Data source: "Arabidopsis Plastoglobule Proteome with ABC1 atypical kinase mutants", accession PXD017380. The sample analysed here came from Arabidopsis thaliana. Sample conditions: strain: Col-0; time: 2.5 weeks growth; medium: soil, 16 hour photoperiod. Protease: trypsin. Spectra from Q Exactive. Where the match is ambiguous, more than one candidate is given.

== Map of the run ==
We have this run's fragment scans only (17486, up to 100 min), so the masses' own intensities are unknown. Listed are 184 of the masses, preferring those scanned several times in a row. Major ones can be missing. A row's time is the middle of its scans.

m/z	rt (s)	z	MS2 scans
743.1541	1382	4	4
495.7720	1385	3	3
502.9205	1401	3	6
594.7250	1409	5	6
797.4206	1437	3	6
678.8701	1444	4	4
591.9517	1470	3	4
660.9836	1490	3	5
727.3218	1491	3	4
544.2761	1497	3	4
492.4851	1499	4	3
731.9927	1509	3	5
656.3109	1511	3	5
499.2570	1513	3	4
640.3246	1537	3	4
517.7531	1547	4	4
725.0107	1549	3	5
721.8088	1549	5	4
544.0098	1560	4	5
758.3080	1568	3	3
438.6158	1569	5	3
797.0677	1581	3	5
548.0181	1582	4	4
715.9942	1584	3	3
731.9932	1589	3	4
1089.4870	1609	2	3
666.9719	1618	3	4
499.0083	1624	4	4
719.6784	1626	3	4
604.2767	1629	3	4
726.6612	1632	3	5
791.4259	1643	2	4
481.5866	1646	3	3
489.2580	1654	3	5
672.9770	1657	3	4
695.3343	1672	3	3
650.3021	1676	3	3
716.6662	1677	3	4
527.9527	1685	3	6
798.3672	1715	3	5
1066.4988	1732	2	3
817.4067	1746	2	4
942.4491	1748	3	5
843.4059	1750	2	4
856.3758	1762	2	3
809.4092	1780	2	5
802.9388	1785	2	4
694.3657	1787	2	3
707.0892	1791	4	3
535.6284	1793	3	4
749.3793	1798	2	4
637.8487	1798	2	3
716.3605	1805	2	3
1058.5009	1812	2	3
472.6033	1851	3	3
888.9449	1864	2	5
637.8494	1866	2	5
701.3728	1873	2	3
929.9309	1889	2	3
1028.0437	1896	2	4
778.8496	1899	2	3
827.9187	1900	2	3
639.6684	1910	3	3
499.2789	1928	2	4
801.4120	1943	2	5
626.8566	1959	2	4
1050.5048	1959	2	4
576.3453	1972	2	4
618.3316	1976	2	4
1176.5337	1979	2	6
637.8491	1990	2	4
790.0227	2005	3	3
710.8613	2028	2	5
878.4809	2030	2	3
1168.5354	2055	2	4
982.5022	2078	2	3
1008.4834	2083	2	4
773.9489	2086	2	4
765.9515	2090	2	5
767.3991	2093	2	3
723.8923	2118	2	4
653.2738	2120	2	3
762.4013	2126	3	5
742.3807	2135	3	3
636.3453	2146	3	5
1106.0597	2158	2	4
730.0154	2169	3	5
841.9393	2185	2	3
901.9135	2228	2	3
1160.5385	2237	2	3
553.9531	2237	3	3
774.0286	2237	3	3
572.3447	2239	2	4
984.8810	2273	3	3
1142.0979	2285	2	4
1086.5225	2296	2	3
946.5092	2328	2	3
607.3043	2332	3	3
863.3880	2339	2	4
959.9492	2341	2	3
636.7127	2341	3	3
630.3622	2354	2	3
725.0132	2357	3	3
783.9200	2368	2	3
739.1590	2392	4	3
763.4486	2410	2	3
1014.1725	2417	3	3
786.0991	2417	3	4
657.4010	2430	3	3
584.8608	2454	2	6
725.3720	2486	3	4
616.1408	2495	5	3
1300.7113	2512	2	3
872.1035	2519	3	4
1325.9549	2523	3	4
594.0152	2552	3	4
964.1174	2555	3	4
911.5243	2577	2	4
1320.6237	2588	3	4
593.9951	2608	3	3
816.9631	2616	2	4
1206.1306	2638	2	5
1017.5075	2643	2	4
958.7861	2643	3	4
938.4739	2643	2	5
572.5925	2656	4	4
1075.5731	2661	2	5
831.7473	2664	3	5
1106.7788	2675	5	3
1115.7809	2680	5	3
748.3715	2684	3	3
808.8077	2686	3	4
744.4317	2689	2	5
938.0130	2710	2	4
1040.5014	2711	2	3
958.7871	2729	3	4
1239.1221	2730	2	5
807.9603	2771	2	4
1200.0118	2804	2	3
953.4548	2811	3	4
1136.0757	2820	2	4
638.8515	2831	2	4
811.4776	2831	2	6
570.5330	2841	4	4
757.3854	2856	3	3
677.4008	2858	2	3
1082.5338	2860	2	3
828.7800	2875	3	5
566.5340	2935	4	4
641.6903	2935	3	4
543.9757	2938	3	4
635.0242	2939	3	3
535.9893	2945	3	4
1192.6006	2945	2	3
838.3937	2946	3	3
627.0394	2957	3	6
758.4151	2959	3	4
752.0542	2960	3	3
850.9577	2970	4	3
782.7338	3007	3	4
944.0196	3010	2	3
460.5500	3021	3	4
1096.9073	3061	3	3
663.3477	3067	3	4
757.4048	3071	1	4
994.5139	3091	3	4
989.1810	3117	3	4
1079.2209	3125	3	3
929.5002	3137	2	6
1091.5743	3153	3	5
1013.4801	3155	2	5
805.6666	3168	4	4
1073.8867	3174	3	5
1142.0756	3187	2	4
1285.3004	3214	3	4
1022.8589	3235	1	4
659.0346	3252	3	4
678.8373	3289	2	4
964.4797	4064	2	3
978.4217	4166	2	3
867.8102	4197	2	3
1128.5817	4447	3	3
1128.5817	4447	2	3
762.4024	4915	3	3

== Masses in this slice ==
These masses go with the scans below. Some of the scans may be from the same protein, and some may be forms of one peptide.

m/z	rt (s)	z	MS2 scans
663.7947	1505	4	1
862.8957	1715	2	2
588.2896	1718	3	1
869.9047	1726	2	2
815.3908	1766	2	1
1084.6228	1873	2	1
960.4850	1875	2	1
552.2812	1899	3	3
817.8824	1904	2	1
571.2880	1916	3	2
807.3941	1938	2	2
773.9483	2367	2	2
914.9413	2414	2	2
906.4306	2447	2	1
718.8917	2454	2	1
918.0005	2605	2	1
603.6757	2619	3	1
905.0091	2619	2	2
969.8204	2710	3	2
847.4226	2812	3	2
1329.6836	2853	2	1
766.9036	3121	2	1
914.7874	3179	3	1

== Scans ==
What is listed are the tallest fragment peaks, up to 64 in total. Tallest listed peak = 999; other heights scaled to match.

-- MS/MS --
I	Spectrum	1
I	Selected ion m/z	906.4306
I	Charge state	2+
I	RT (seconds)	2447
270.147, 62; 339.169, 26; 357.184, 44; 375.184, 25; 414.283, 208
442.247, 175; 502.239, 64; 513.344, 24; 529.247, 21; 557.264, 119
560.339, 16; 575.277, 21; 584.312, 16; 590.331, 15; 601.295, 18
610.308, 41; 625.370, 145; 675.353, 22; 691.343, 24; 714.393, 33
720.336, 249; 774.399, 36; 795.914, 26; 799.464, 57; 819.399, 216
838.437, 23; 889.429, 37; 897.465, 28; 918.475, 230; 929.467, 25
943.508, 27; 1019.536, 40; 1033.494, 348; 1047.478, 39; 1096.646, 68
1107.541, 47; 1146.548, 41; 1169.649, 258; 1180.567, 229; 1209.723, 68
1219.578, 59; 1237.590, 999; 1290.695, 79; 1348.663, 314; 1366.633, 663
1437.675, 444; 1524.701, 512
Peaks accounted for: y4 = 442.247; y5 +D = 557.264; y6 +Y = 720.336; y7 +V = 819.399; y8 +V = 918.475; y9 +D = 1033.494; y10 +F = 1180.567; y11 +G = 1237.590; y12 +E = 1366.633; y13 +A = 1437.675; y14 +S = 1524.701; b4 = 375.184; b6 +AE = 575.277; y11-H2O = 1219.578; b3-H2O = 270.147; b4-H2O = 357.184
Possible identities:
1. SSLSAEGFDVVYDIN[Ammonia-loss]GR | 70%

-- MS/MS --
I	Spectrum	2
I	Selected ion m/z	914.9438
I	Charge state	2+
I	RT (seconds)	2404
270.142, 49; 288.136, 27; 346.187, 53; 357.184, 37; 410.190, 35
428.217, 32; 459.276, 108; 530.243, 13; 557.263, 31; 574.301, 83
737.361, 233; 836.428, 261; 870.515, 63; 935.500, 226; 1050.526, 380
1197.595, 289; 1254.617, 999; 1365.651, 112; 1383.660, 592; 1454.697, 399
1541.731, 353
Peaks accounted for: y3 +NGR = 346.187; y5 +DI = 574.301; y6 +Y = 737.361; y7 +V = 836.428; y8 +V = 935.500; y9 +D = 1050.526; y10 +F = 1197.595; y11 +G = 1254.617; y12 +E = 1383.660; y13 +A = 1454.697; y14 +S = 1541.731; y12-H2O = 1365.651; b5-H2O = 428.217; b6-H2O = 557.263
Possible identities:
1. SSLSAEGFDVVYDINGR | 99%

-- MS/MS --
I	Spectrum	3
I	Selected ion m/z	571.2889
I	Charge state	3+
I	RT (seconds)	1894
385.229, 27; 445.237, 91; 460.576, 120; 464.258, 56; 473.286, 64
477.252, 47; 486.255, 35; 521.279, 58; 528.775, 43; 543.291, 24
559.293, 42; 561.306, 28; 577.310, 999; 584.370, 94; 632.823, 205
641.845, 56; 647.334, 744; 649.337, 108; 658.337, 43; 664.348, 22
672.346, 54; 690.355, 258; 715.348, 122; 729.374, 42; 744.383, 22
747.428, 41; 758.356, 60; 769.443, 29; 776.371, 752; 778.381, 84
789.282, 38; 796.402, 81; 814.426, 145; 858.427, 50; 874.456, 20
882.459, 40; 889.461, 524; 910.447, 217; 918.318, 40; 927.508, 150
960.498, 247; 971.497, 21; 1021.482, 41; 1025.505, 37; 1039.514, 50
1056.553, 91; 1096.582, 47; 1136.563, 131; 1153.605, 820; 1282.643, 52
Peaks accounted for: y4 = 521.279; y5 +H[Carbamidomethyl] = 715.348; y6 +V = 814.426; y7 +I = 927.508; y7^2+ = 464.258; y8 +E = 1056.553; y8^2+ = 528.775; y9 +P = 1153.605; y9^2+ = 577.310; y10 +E = 1282.643; y11^2+ +P = 690.355; y10-H2O^2+ = 632.823; PEIVH[Carbamidomethyl]Y internal = 796.402
Possible identities:
1. AGGFPEPEIVH[Carbamidomethyl]YNPK | 70%

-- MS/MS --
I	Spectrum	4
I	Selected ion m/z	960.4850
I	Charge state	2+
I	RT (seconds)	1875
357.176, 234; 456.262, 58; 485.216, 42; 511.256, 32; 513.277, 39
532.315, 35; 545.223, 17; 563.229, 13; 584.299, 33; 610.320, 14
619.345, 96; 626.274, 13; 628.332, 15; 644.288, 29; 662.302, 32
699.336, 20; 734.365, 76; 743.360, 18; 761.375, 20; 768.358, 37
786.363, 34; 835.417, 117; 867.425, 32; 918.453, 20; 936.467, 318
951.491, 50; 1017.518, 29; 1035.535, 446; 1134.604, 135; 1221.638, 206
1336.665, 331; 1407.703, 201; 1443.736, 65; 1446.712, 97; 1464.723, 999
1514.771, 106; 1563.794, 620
Peaks accounted for: y10 = 1336.665; y11 +A = 1407.703; y12 +G = 1464.723; b4 = 456.262; y12-H2O = 1446.712; precursor-H2O^2+ = 951.491
Possible identities:
1. IADRGAEFVPAREWM[Oxidation]R | 60%

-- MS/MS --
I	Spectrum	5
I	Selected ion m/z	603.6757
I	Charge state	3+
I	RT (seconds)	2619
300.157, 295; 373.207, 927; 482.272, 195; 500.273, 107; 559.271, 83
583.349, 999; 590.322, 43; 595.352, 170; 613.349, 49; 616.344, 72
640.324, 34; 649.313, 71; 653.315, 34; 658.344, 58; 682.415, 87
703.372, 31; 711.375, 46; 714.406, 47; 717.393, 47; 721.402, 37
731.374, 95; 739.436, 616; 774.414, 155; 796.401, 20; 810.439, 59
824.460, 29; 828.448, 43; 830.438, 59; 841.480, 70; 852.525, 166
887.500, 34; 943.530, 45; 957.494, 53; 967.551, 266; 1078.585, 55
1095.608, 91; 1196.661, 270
Peaks accounted for: y3 +PEK = 373.207; y5 +PL = 583.349; y6 +V = 682.415; y7 +G = 739.436; y8 +L = 852.525; y9 +D = 967.551; y10 +Q = 1095.608; y11 +T = 1196.661; b3 +DAI = 300.157; b5 +VT = 500.273; b7 +IT = 714.406; b9 +QD = 957.494; y10-NH3 = 1078.585; y11-NH3^2+ = 590.322; b6-H2O = 595.352; b8-H2O = 824.460
Possible identities:
1. DAIVTITQDLGVPLPEK | 99%
Looks chimeric with: RM[Oxidation]PTFFETFPVVLVDGDGIVR/4 at m/z 603.57, with y6 = 616.344; b5 = 649.313; y7 = 731.374; y8 = 830.438; y9 = 943.530

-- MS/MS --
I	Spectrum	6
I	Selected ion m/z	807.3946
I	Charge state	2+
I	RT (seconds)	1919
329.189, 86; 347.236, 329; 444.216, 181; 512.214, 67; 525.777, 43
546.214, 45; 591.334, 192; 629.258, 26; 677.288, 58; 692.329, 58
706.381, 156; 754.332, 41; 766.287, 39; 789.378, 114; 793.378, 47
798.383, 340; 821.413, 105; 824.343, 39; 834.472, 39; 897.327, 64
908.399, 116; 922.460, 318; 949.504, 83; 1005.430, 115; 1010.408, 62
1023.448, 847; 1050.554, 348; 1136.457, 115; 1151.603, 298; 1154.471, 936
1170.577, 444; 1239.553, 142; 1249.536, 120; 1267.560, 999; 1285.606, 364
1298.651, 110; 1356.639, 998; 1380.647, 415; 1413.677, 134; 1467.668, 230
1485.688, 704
Peaks accounted for: y3 +LSK = 347.236; y6 +DMI = 706.381; y7 +D = 821.413; y8 +T = 922.460; y10 +FT = 1170.577; y11 +D = 1285.606; y12 +A = 1356.639; y13 +E = 1485.688; b3 +KEA = 329.189; b4 +D = 444.216; b6 +FT = 692.329; b7 +T = 793.378; b8 +D = 908.399; b9^2+ +D = 512.214; b10 +M = 1154.471; b11 +I = 1267.560; b12 +L = 1380.647; b13 +S = 1467.668; b9-H2O = 1005.430; b10-H2O = 1136.457; b11-H2O = 1249.536; precursor-H2O^2+ = 798.383
Possible identities:
1. KEADFTTDDMILSK | 99%

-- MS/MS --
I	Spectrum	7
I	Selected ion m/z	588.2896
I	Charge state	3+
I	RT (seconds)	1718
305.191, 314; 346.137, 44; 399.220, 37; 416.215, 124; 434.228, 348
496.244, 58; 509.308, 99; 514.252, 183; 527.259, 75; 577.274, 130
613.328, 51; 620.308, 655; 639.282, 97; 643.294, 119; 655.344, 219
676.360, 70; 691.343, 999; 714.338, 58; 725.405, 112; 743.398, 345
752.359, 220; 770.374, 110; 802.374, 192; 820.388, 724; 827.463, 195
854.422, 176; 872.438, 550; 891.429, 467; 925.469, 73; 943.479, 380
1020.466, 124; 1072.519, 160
Peaks accounted for: y4 = 434.228; y5 +W = 620.308; y6 +A = 691.343; y7 +E = 820.388; y8 +A = 891.429; y9 +E = 1020.466; b7 = 743.398; b8 +E = 872.438; b9 +A = 943.479; b10 +E = 1072.519; y4-H2O = 416.215; y7-H2O = 802.374; b5-H2O = 509.308; b8-H2O = 854.422; b9-H2O = 925.469; PVTTD internal = 514.252; PVTTDE internal = 643.294
Possible identities:
1. KTPVTTDEAEAWESAK | 90%

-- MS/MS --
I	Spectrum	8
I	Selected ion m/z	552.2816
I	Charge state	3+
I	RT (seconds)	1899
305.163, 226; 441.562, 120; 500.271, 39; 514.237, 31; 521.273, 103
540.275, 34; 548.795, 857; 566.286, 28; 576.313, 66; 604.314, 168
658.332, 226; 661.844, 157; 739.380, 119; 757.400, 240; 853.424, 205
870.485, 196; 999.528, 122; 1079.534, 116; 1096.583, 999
Peaks accounted for: y4 = 521.273; y5 +H = 658.332; y6 +V = 757.400; y7 +I = 870.485; y8 +E = 999.528; y8^2+ = 500.271; y9 +P = 1096.583; y9^2+ = 548.795; y11^2+ +PE = 661.844; y10-H2O^2+ = 604.314; PEPEI internal = 566.286; PEIVH internal = 576.313; PEIVHY internal = 739.380
Possible identities:
1. AGGFPEPEIVHYNPK | 99%

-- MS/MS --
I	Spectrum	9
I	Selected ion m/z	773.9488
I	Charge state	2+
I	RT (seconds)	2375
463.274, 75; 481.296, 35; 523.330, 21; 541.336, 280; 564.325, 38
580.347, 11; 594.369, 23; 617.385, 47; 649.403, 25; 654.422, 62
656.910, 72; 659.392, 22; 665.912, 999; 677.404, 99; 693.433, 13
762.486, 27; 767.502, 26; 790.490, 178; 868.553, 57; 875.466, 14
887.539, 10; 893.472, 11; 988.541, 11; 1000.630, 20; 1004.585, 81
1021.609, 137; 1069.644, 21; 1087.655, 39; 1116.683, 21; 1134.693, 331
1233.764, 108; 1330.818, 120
Peaks accounted for: nothing assigned
Possible identities: no confident match

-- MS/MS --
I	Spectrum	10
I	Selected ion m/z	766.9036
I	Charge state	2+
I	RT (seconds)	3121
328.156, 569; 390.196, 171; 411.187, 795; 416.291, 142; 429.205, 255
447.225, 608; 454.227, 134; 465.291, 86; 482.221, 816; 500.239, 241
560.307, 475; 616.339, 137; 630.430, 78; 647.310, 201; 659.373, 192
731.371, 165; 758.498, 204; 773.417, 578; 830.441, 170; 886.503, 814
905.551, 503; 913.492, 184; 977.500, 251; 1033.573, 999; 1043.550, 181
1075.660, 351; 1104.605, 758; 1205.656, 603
Peaks accounted for: y3 +NEK = 390.196; y4 +G = 447.225; y5 +L = 560.307; y6 +V = 659.373; y7 +N = 773.417; y8 +L = 886.503; y9 +F = 1033.573; y10 +A = 1104.605; y11 +T = 1205.656; b3 +[Formyl]-DLA = 328.156; b4 +T = 429.205; b5 +A = 500.239; b6 +F = 647.310; b4-H2O = 411.187; b5-H2O = 482.221
Possible identities:
1. [Formyl]-DLATAFLNVLGNEK | 85%

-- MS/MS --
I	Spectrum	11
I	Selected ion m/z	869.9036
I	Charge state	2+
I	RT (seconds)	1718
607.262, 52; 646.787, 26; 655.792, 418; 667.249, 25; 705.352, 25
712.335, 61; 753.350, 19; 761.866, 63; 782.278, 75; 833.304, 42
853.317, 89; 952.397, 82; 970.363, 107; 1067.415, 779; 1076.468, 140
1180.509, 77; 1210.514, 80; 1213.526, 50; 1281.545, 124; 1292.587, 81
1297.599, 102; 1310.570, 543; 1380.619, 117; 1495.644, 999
Peaks accounted for: y9 = 1076.468; y10 +H = 1213.526; y10^2+ = 607.262; y11 +P = 1310.570; y11^2+ = 655.792; y12^2+ +L = 712.335; b10 = 1210.514; b11 +A = 1281.545; b12 +V = 1380.619; b13 +D = 1495.644; y11-H2O^2+ = 646.787; PHC[Carbamidomethyl]E[Methyl]ED internal = 782.278
Possible identities:
1. SDILPHC[Carbamidomethyl]E[Methyl]EDAVDPK | 35%
2. SDILPHC[Carbamidomethyl]EE[Methyl]DAVDPK | 35%
3. SDILPHC[Carbamidomethyl]EED[Methyl]AVDPK | 15%
These differ only in where the modification sits.

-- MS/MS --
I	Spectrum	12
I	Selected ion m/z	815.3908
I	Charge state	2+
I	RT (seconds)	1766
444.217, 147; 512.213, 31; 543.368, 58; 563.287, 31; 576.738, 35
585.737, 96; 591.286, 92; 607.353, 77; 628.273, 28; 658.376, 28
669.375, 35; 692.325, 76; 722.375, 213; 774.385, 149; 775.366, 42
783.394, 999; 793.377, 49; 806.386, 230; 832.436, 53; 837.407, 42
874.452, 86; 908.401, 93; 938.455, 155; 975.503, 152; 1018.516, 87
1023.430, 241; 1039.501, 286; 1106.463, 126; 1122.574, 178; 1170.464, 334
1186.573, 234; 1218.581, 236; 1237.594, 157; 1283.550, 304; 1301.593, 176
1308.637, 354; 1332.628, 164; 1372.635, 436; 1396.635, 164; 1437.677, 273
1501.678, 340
Against scan 6, the neutral mass is about 15.99 Da heavier. Shared peaks include scan 6's b4, b6, b7, b8 and b9^2+. Moved by the same mass: that scan's b10 to 1170.464, b11 to 1283.550, b12 to 1396.635, y6 to 722.375, y7 to 837.407.
Peaks accounted for: y5 = 607.353; y6 +D = 722.375; y7 +D = 837.407; y8 +T = 938.455; y9 +T = 1039.501; y10 +F = 1186.573; y11 +D = 1301.593; y12 +A = 1372.635; y13 +E = 1501.678; b4 = 444.217; b5 +F = 591.286; b6 +T = 692.325; b7 +T = 793.377; b8 +D = 908.401; b9 +D = 1023.430; b9^2+ = 512.213; b10 +M[Oxidation] = 1170.464; b10^2+ = 585.737; b11 +I = 1283.550; b12 +L = 1396.635; y6-CH4SO = 658.376; y8-CH4SO = 874.452; y9-CH4SO = 975.503; y10-CH4SO = 1122.574; y11-CH4SO = 1237.594; y12-CH4SO = 1308.637; y13-CH4SO = 1437.677; b7-H2O = 775.366; b10-CH4SO = 1106.463; b10-H2O^2+ = 576.738; b12-CH4SO = 1332.628; a5 = 563.287; precursor-CH4SO^2+ = 783.394; precursor-H2O^2+ = 806.386
Possible identities:
1. KEADFTTDDM[Oxidation]ILSK | 99%

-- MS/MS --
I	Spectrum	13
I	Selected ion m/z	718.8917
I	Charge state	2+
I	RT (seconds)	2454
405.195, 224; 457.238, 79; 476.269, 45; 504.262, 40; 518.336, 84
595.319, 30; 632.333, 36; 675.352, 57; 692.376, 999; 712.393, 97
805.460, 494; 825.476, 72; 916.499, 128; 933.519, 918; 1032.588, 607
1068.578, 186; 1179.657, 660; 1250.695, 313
Peaks accounted for: y5 = 595.319; y6 +P = 692.376; y7 +L = 805.460; y8 +Q = 933.519; y9 +V = 1032.588; y10 +F = 1179.657; y11 +A = 1250.695; b3 +WAF = 405.195; b4 +V = 504.262; y6-NH3 = 675.352; y8-NH3 = 916.499; a4 = 476.269
Possible identities:
1. WAFVQLPYSAVR | 99%

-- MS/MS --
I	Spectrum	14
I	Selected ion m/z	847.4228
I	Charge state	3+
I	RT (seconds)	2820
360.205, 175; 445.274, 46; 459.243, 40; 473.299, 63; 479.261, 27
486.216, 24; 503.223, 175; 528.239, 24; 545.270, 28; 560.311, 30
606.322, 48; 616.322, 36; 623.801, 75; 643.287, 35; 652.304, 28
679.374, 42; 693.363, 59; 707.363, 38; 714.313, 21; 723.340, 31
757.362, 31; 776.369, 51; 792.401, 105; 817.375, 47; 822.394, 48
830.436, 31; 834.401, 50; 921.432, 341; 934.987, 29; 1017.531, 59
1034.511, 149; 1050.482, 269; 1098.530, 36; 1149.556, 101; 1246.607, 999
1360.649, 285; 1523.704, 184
Peaks accounted for: y3 +FHR = 459.243; y4 +F = 606.322; y5 +W = 792.401; y6 +E = 921.432; y7 +E = 1050.482; y8 +V = 1149.556; y9 +P = 1246.607; y9^2+ = 623.801; y10 +N = 1360.649; y11 +Y = 1523.704; b6 = 693.363; b9 +PLN = 1017.531
Possible identities:
1. PVYIYGPLNYNPVEEWFFHR | 99%

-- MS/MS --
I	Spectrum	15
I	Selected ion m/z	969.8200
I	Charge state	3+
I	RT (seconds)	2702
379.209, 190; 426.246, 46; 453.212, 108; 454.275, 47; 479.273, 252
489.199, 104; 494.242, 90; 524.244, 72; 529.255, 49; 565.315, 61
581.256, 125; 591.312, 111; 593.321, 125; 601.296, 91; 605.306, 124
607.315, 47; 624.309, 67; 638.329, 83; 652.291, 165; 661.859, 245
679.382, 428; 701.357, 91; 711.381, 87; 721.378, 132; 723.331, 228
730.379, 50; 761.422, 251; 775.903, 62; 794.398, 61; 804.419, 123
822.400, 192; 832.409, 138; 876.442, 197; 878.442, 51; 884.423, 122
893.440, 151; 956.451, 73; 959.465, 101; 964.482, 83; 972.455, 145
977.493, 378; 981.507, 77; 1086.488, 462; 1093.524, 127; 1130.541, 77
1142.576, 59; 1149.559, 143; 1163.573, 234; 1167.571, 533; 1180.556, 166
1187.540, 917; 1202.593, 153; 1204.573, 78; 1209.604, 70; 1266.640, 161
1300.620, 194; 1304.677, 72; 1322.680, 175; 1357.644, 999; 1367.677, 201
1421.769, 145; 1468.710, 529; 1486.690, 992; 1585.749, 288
Peaks accounted for: y3 +FGR = 379.209; y4 +D = 494.242; y5 +L = 607.315; y7 +YN = 884.423; y9 +DS = 1086.488; y10 +T = 1187.540; y11 +L = 1300.620; y12 +G = 1357.644; y13 +E = 1486.690; y14 +V = 1585.749; b5 = 593.321; b10 = 1209.604; b10^2+ = 605.306; b11 +L = 1322.680; b11^2+ = 661.859; b12 +V = 1421.769; b12^2+ = 711.381; b13^2+ +E = 775.903; b14^2+ +G = 804.419; y17-NH3^2+ = 972.455; y20-NH3^2+ = 1149.559; b11-H2O = 1304.677; PEFD internal = 489.199
Possible identities:
1. HVLGWKPEFDLVEGLTDSYNLDFGR | 99%

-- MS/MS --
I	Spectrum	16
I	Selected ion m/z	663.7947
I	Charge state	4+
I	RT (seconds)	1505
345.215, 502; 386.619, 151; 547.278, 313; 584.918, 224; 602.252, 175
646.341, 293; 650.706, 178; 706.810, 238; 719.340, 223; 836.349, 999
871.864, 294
Peaks accounted for: y3 +PTK = 345.215; y5 +SD = 547.278; y6 +V = 646.341; b13^2+ = 706.810; b16^2+ +SGD = 836.349; b17^2+ +A = 871.864
Possible identities:
1. SFNTEGHNHSTAESGDAYTVSDPTK | 60%

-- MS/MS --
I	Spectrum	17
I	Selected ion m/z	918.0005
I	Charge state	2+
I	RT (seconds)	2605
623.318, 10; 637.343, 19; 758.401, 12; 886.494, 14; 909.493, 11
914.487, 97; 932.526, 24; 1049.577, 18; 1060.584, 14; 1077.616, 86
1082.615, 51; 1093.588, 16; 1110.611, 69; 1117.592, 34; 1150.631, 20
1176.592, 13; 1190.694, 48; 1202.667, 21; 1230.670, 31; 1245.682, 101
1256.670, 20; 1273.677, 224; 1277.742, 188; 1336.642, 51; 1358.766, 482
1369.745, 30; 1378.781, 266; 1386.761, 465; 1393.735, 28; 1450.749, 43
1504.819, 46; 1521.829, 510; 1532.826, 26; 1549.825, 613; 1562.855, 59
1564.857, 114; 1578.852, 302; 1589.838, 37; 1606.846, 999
Peaks accounted for: y9 = 1077.616; y10 +I = 1190.694; y11 +S = 1277.742; y12 +T = 1378.781; y13 +W = 1564.857; b8 = 914.487; b10 +PV = 1110.611; b11 +Y = 1273.677; b11^2+ = 637.343; b12 +I = 1386.761; b13 +Y = 1549.825; b14 +G = 1606.846; y9-NH3 = 1060.584; b10-NH3 = 1093.588; b12-NH3 = 1369.745; a8 = 886.494; a10 = 1082.615; a11 = 1245.682; a12 = 1358.766; a13 = 1521.829; a14 = 1578.852; precursor-NH3^2+ = 909.493
Possible identities:
1. GVNWTSIRPVYIYGPL | 99%

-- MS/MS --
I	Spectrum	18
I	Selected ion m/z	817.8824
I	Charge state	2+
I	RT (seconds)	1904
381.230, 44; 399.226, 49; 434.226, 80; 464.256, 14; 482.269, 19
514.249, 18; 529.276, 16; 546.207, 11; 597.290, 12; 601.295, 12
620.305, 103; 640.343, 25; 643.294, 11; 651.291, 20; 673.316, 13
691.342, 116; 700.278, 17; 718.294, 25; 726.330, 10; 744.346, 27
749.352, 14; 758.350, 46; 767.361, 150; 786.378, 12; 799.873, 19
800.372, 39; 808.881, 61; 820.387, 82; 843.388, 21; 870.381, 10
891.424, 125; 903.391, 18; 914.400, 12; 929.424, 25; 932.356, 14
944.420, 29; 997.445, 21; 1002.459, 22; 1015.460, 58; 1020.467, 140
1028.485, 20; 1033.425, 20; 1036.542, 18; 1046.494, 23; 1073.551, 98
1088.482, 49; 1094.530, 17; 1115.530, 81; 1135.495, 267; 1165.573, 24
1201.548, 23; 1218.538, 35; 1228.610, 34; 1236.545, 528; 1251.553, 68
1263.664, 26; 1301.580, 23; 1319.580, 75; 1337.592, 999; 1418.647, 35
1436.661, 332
Against scan 7, the neutral mass is about 128.10 Da lighter. Recurring here: scan 7's y4, y5, y6, y7, y8 and y9. Shifted by that mass: scan 7's b8 to 744.346 (b7 here), b10 to 944.420 (b9 here).
Peaks accounted for: y4 = 434.226; y5 +W = 620.305; y6 +A = 691.342; y7 +E = 820.387; y8 +A = 891.424; y9 +E = 1020.467; y10 +D = 1135.495; y11 +T = 1236.545; y12 +T = 1337.592; y13 +V = 1436.661; y14^2+ +P = 767.361; b4 = 399.226; b7 +TDE = 744.346; b9 +AE = 944.420; b10 +A = 1015.460; b11 +W = 1201.548; y9-H2O = 1002.459; y11-H2O = 1218.538; y12-H2O = 1319.580; y13-H2O = 1418.647; y14-H2O^2+ = 758.350; b6-H2O = 597.290; b7-H2O = 726.330; b10-H2O = 997.445; precursor-H2O^2+ = 808.881; PVTTD internal = 514.249; PVTTDE internal = 643.294
Possible identities:
1. TPVTTDEAEAWESAK | 99%

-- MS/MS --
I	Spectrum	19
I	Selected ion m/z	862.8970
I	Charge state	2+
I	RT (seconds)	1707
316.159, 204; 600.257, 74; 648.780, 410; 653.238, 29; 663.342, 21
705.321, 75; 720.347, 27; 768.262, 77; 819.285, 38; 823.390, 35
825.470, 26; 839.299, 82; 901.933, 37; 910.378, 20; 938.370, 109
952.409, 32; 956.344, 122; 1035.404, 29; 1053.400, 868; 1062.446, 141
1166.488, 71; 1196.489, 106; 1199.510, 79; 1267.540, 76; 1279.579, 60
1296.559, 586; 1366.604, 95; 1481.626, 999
Peaks accounted for: y9 = 1062.446; y10 +H = 1199.510; y10^2+ = 600.257; y11 +P = 1296.559; y11^2+ = 648.780; y12^2+ +L = 705.321; b6 = 663.342; b7 +C[Carbamidomethyl] = 823.390; b8 +E = 952.409; b10 +ED = 1196.489; b11 +A = 1267.540; b12 +V = 1366.604; b13 +D = 1481.626; PHC[Carbamidomethyl]EE internal = 653.238; PHC[Carbamidomethyl]EED internal = 768.262
Possible identities:
1. SDILPHC[Carbamidomethyl]EEDAVDPK | 99%

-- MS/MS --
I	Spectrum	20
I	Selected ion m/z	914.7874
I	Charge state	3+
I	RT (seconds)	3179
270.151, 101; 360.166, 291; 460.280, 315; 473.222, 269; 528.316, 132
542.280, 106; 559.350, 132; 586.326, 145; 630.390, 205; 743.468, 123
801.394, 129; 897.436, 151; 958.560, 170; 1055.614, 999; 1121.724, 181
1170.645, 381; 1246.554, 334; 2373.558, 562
Peaks accounted for: y4 = 460.280; y5 +V = 559.350; y6 +A = 630.390; y7 +L = 743.468; y9 +SQ = 958.560; y10 +P = 1055.614; y10^2+ = 528.316; y11 +D = 1170.645; b7 = 801.394; b8-NH3 = 897.436; PFDLL internal = 586.326
Possible identities:
1. [Acetyl]-ATLNPFDLLDDDAEDPSQLAVAIEK | 90%

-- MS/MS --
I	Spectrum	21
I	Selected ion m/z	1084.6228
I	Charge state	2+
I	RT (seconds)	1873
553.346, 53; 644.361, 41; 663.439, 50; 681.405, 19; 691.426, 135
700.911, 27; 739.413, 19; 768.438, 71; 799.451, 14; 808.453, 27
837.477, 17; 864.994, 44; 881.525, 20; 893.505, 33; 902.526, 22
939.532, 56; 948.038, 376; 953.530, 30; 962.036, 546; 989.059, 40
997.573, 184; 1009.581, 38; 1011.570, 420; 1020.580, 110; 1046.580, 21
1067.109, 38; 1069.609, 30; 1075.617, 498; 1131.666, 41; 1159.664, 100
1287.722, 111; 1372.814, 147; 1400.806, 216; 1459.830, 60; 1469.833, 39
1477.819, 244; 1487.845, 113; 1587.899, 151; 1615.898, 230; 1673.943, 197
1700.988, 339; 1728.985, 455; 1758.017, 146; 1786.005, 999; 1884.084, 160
Peaks accounted for: y5 = 553.346; y6 +Q = 681.405; y7 +S = 768.438; y8 +I = 881.525; y9 +Q = 1009.581; y14 = 1477.819; y14^2+ = 739.413; y16 +PV = 1673.943; y16^2+ = 837.477; y18 +PI = 1884.084; b7 = 691.426; b9 +PN = 902.526; b11 +SG = 1046.580; b12 +I = 1159.664; b13 +Q = 1287.722; b13^2+ = 644.361; b14 +I = 1400.806; b14^2+ = 700.911; b15 +S = 1487.845; b16 +Q = 1615.898; b16^2+ = 808.453; b17 +L = 1728.985; b17^2+ = 864.994; b18 +G = 1786.005; b18^2+ = 893.505; b19^2+ +H = 962.036; b20^2+ +V = 1011.570; b15-H2O = 1469.833; b16-H2O^2+ = 799.451; b19-NH3^2+ = 953.530; a12 = 1131.666; a14 = 1372.814; a16 = 1587.899; a17 = 1700.988; a18 = 1758.017; precursor-H2O^2+ = 1075.617
Possible identities:
1. AGRPIPVPNSGIQISQLGHVK | 99%

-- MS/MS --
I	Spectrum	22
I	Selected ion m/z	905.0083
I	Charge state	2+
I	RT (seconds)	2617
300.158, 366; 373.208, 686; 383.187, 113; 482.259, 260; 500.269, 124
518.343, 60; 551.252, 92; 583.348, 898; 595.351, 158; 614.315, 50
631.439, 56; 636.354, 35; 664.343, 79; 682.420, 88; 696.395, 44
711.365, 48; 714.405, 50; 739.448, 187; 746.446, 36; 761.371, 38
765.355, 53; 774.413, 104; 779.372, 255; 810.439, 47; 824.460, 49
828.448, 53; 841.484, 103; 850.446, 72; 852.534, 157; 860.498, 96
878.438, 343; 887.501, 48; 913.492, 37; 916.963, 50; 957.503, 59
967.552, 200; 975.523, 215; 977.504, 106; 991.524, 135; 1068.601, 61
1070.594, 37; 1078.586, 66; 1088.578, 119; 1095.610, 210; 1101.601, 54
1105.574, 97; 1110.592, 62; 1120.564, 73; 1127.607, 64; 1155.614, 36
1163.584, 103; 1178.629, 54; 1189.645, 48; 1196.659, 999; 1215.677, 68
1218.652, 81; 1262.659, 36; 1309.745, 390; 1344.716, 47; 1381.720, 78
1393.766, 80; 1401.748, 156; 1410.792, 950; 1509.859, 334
Same neutral mass as scan 5, at another charge and at about the same time. The peaks in common include scan 5's y3, y5, y6, y7, y8, y9, y10 and y11.
Peaks accounted for: y3 +PEK = 373.208; y5 +PL = 583.348; y6 +V = 682.420; y7 +G = 739.448; y8 +L = 852.534; y9 +D = 967.552; y10 +Q = 1095.610; y11 +T = 1196.659; y12 +I = 1309.745; y13 +T = 1410.792; y14 +V = 1509.859; b3 +DAI = 300.158; b5 +VT = 500.269; b7 +IT = 714.405; b9 +QD = 957.503; b10 +L = 1070.594; b11 +G = 1127.607; y10-NH3 = 1078.586; y11-H2O = 1178.629; y13-NH3 = 1393.766; b5-H2O = 482.259; b6-H2O = 595.351; b7-H2O = 696.395; b8-H2O = 824.460; b11-NH3 = 1110.592
Possible identities:
1. DAIVTITQDLGVPLPEK | 99%

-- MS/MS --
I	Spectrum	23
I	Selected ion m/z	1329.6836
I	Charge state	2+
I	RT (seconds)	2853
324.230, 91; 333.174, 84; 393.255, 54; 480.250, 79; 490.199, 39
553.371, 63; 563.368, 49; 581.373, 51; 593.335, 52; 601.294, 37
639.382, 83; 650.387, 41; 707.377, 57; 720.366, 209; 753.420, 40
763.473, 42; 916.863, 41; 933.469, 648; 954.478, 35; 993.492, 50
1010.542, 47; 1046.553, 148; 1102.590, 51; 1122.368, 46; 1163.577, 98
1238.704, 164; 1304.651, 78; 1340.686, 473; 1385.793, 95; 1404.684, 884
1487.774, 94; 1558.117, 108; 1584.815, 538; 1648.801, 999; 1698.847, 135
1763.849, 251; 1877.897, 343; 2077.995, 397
Peaks accounted for: y3 +GEK = 333.174; y4 +F = 480.250; y5 +L = 593.335; y6 +N = 707.377; y8 +PE = 933.469; y9 +L = 1046.553; y12 +PM[Oxidation]N = 1404.684; y14 +PF = 1648.801; y16 +DN = 1877.897; y18 +SL = 2077.995; b6 = 581.373; b10 = 1010.542; y12-CH4SO = 1340.686; y14-CH4SO = 1584.815; y15-CH4SO = 1698.847; b7-H2O = 650.387; b8-H2O = 763.473; a6 = 553.371; LPL internal = 324.230
Possible identities:
1. GSLPLLSLDNPFPM[Oxidation]NLPENLFGEK | 90%

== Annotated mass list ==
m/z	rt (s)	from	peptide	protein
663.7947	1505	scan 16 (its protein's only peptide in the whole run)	SFNTEGHNHSTAESGDAYTVSDPTK (uncertain)	AAP1, if the peptide is right (rests on one peptide)
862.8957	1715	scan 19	SDILPHC[Carbamidomethyl]EEDAVDPK	CSP41B
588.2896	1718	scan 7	KTPVTTDEAEAWESAK	ATAB2
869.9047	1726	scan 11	SDILPHC[Carbamidomethyl]E[Methyl]EDAVDPK (site uncertain)	CSP41B
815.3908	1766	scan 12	KEADFTTDDM[Oxidation]ILSK	CSP41B
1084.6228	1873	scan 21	AGRPIPVPNSGIQISQLGHVK	CSP41B
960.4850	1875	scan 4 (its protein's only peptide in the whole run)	IADRGAEFVPAREWM[Oxidation]R (uncertain)	hypothetical protein (A0A654GF01), if the peptide is right (rests on one peptide)
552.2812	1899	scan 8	AGGFPEPEIVHYNPK	CSP41B
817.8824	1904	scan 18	TPVTTDEAEAWESAK	ATAB2
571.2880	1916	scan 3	AGGFPEPEIVH[Carbamidomethyl]YNPK (uncertain)	CSP41B, if the peptide is right
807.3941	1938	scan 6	KEADFTTDDMILSK	CSP41B
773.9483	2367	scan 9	not assigned	-
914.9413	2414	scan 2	SSLSAEGFDVVYDINGR	CSP41B
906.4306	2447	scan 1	SSLSAEGFDVVYDIN[Ammonia-loss]GR (uncertain)	CSP41B, if the peptide is right
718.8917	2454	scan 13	WAFVQLPYSAVR	ATAB2
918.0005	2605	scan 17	GVNWTSIRPVYIYGPL	CSP41B
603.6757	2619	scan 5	DAIVTITQDLGVPLPEK	ATAB2
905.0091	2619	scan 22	DAIVTITQDLGVPLPEK	ATAB2
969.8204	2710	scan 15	HVLGWKPEFDLVEGLTDSYNLDFGR	CSP41B
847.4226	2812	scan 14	PVYIYGPLNYNPVEEWFFHR	CSP41B
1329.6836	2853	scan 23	GSLPLLSLDNPFPM[Oxidation]NLPENLFGEK	ATAB2
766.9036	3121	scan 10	[Formyl]-DLATAFLNVLGNEK	CSP41B
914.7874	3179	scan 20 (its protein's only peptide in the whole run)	[Acetyl]-ATLNPFDLLDDDAEDPSQLAVAIEK	RGGA (rests on one peptide)

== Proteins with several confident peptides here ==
- Scans 2, 6, 8, 10, 11, 12, 14, 15, 17, 19 and 21: 9 peptides of Chloroplast stem-loop binding protein of 41 kDa b, chloroplastic (CSP41B, Q9SA52). These scans cover residues 124-140, 170-184, 201-228, 231-265, 291-305, 331-355 and 360-373 of its 378 residues. Scans 1 and 3 may belong here too.
- Scans 5, 7, 13, 18, 22 and 23: 5 peptides of Protein TAB2 homolog, chloroplastic (ATAB2, Q9SFB3). These scans cover residues 139-155, 208-243 and 325-340 of its 374 residues.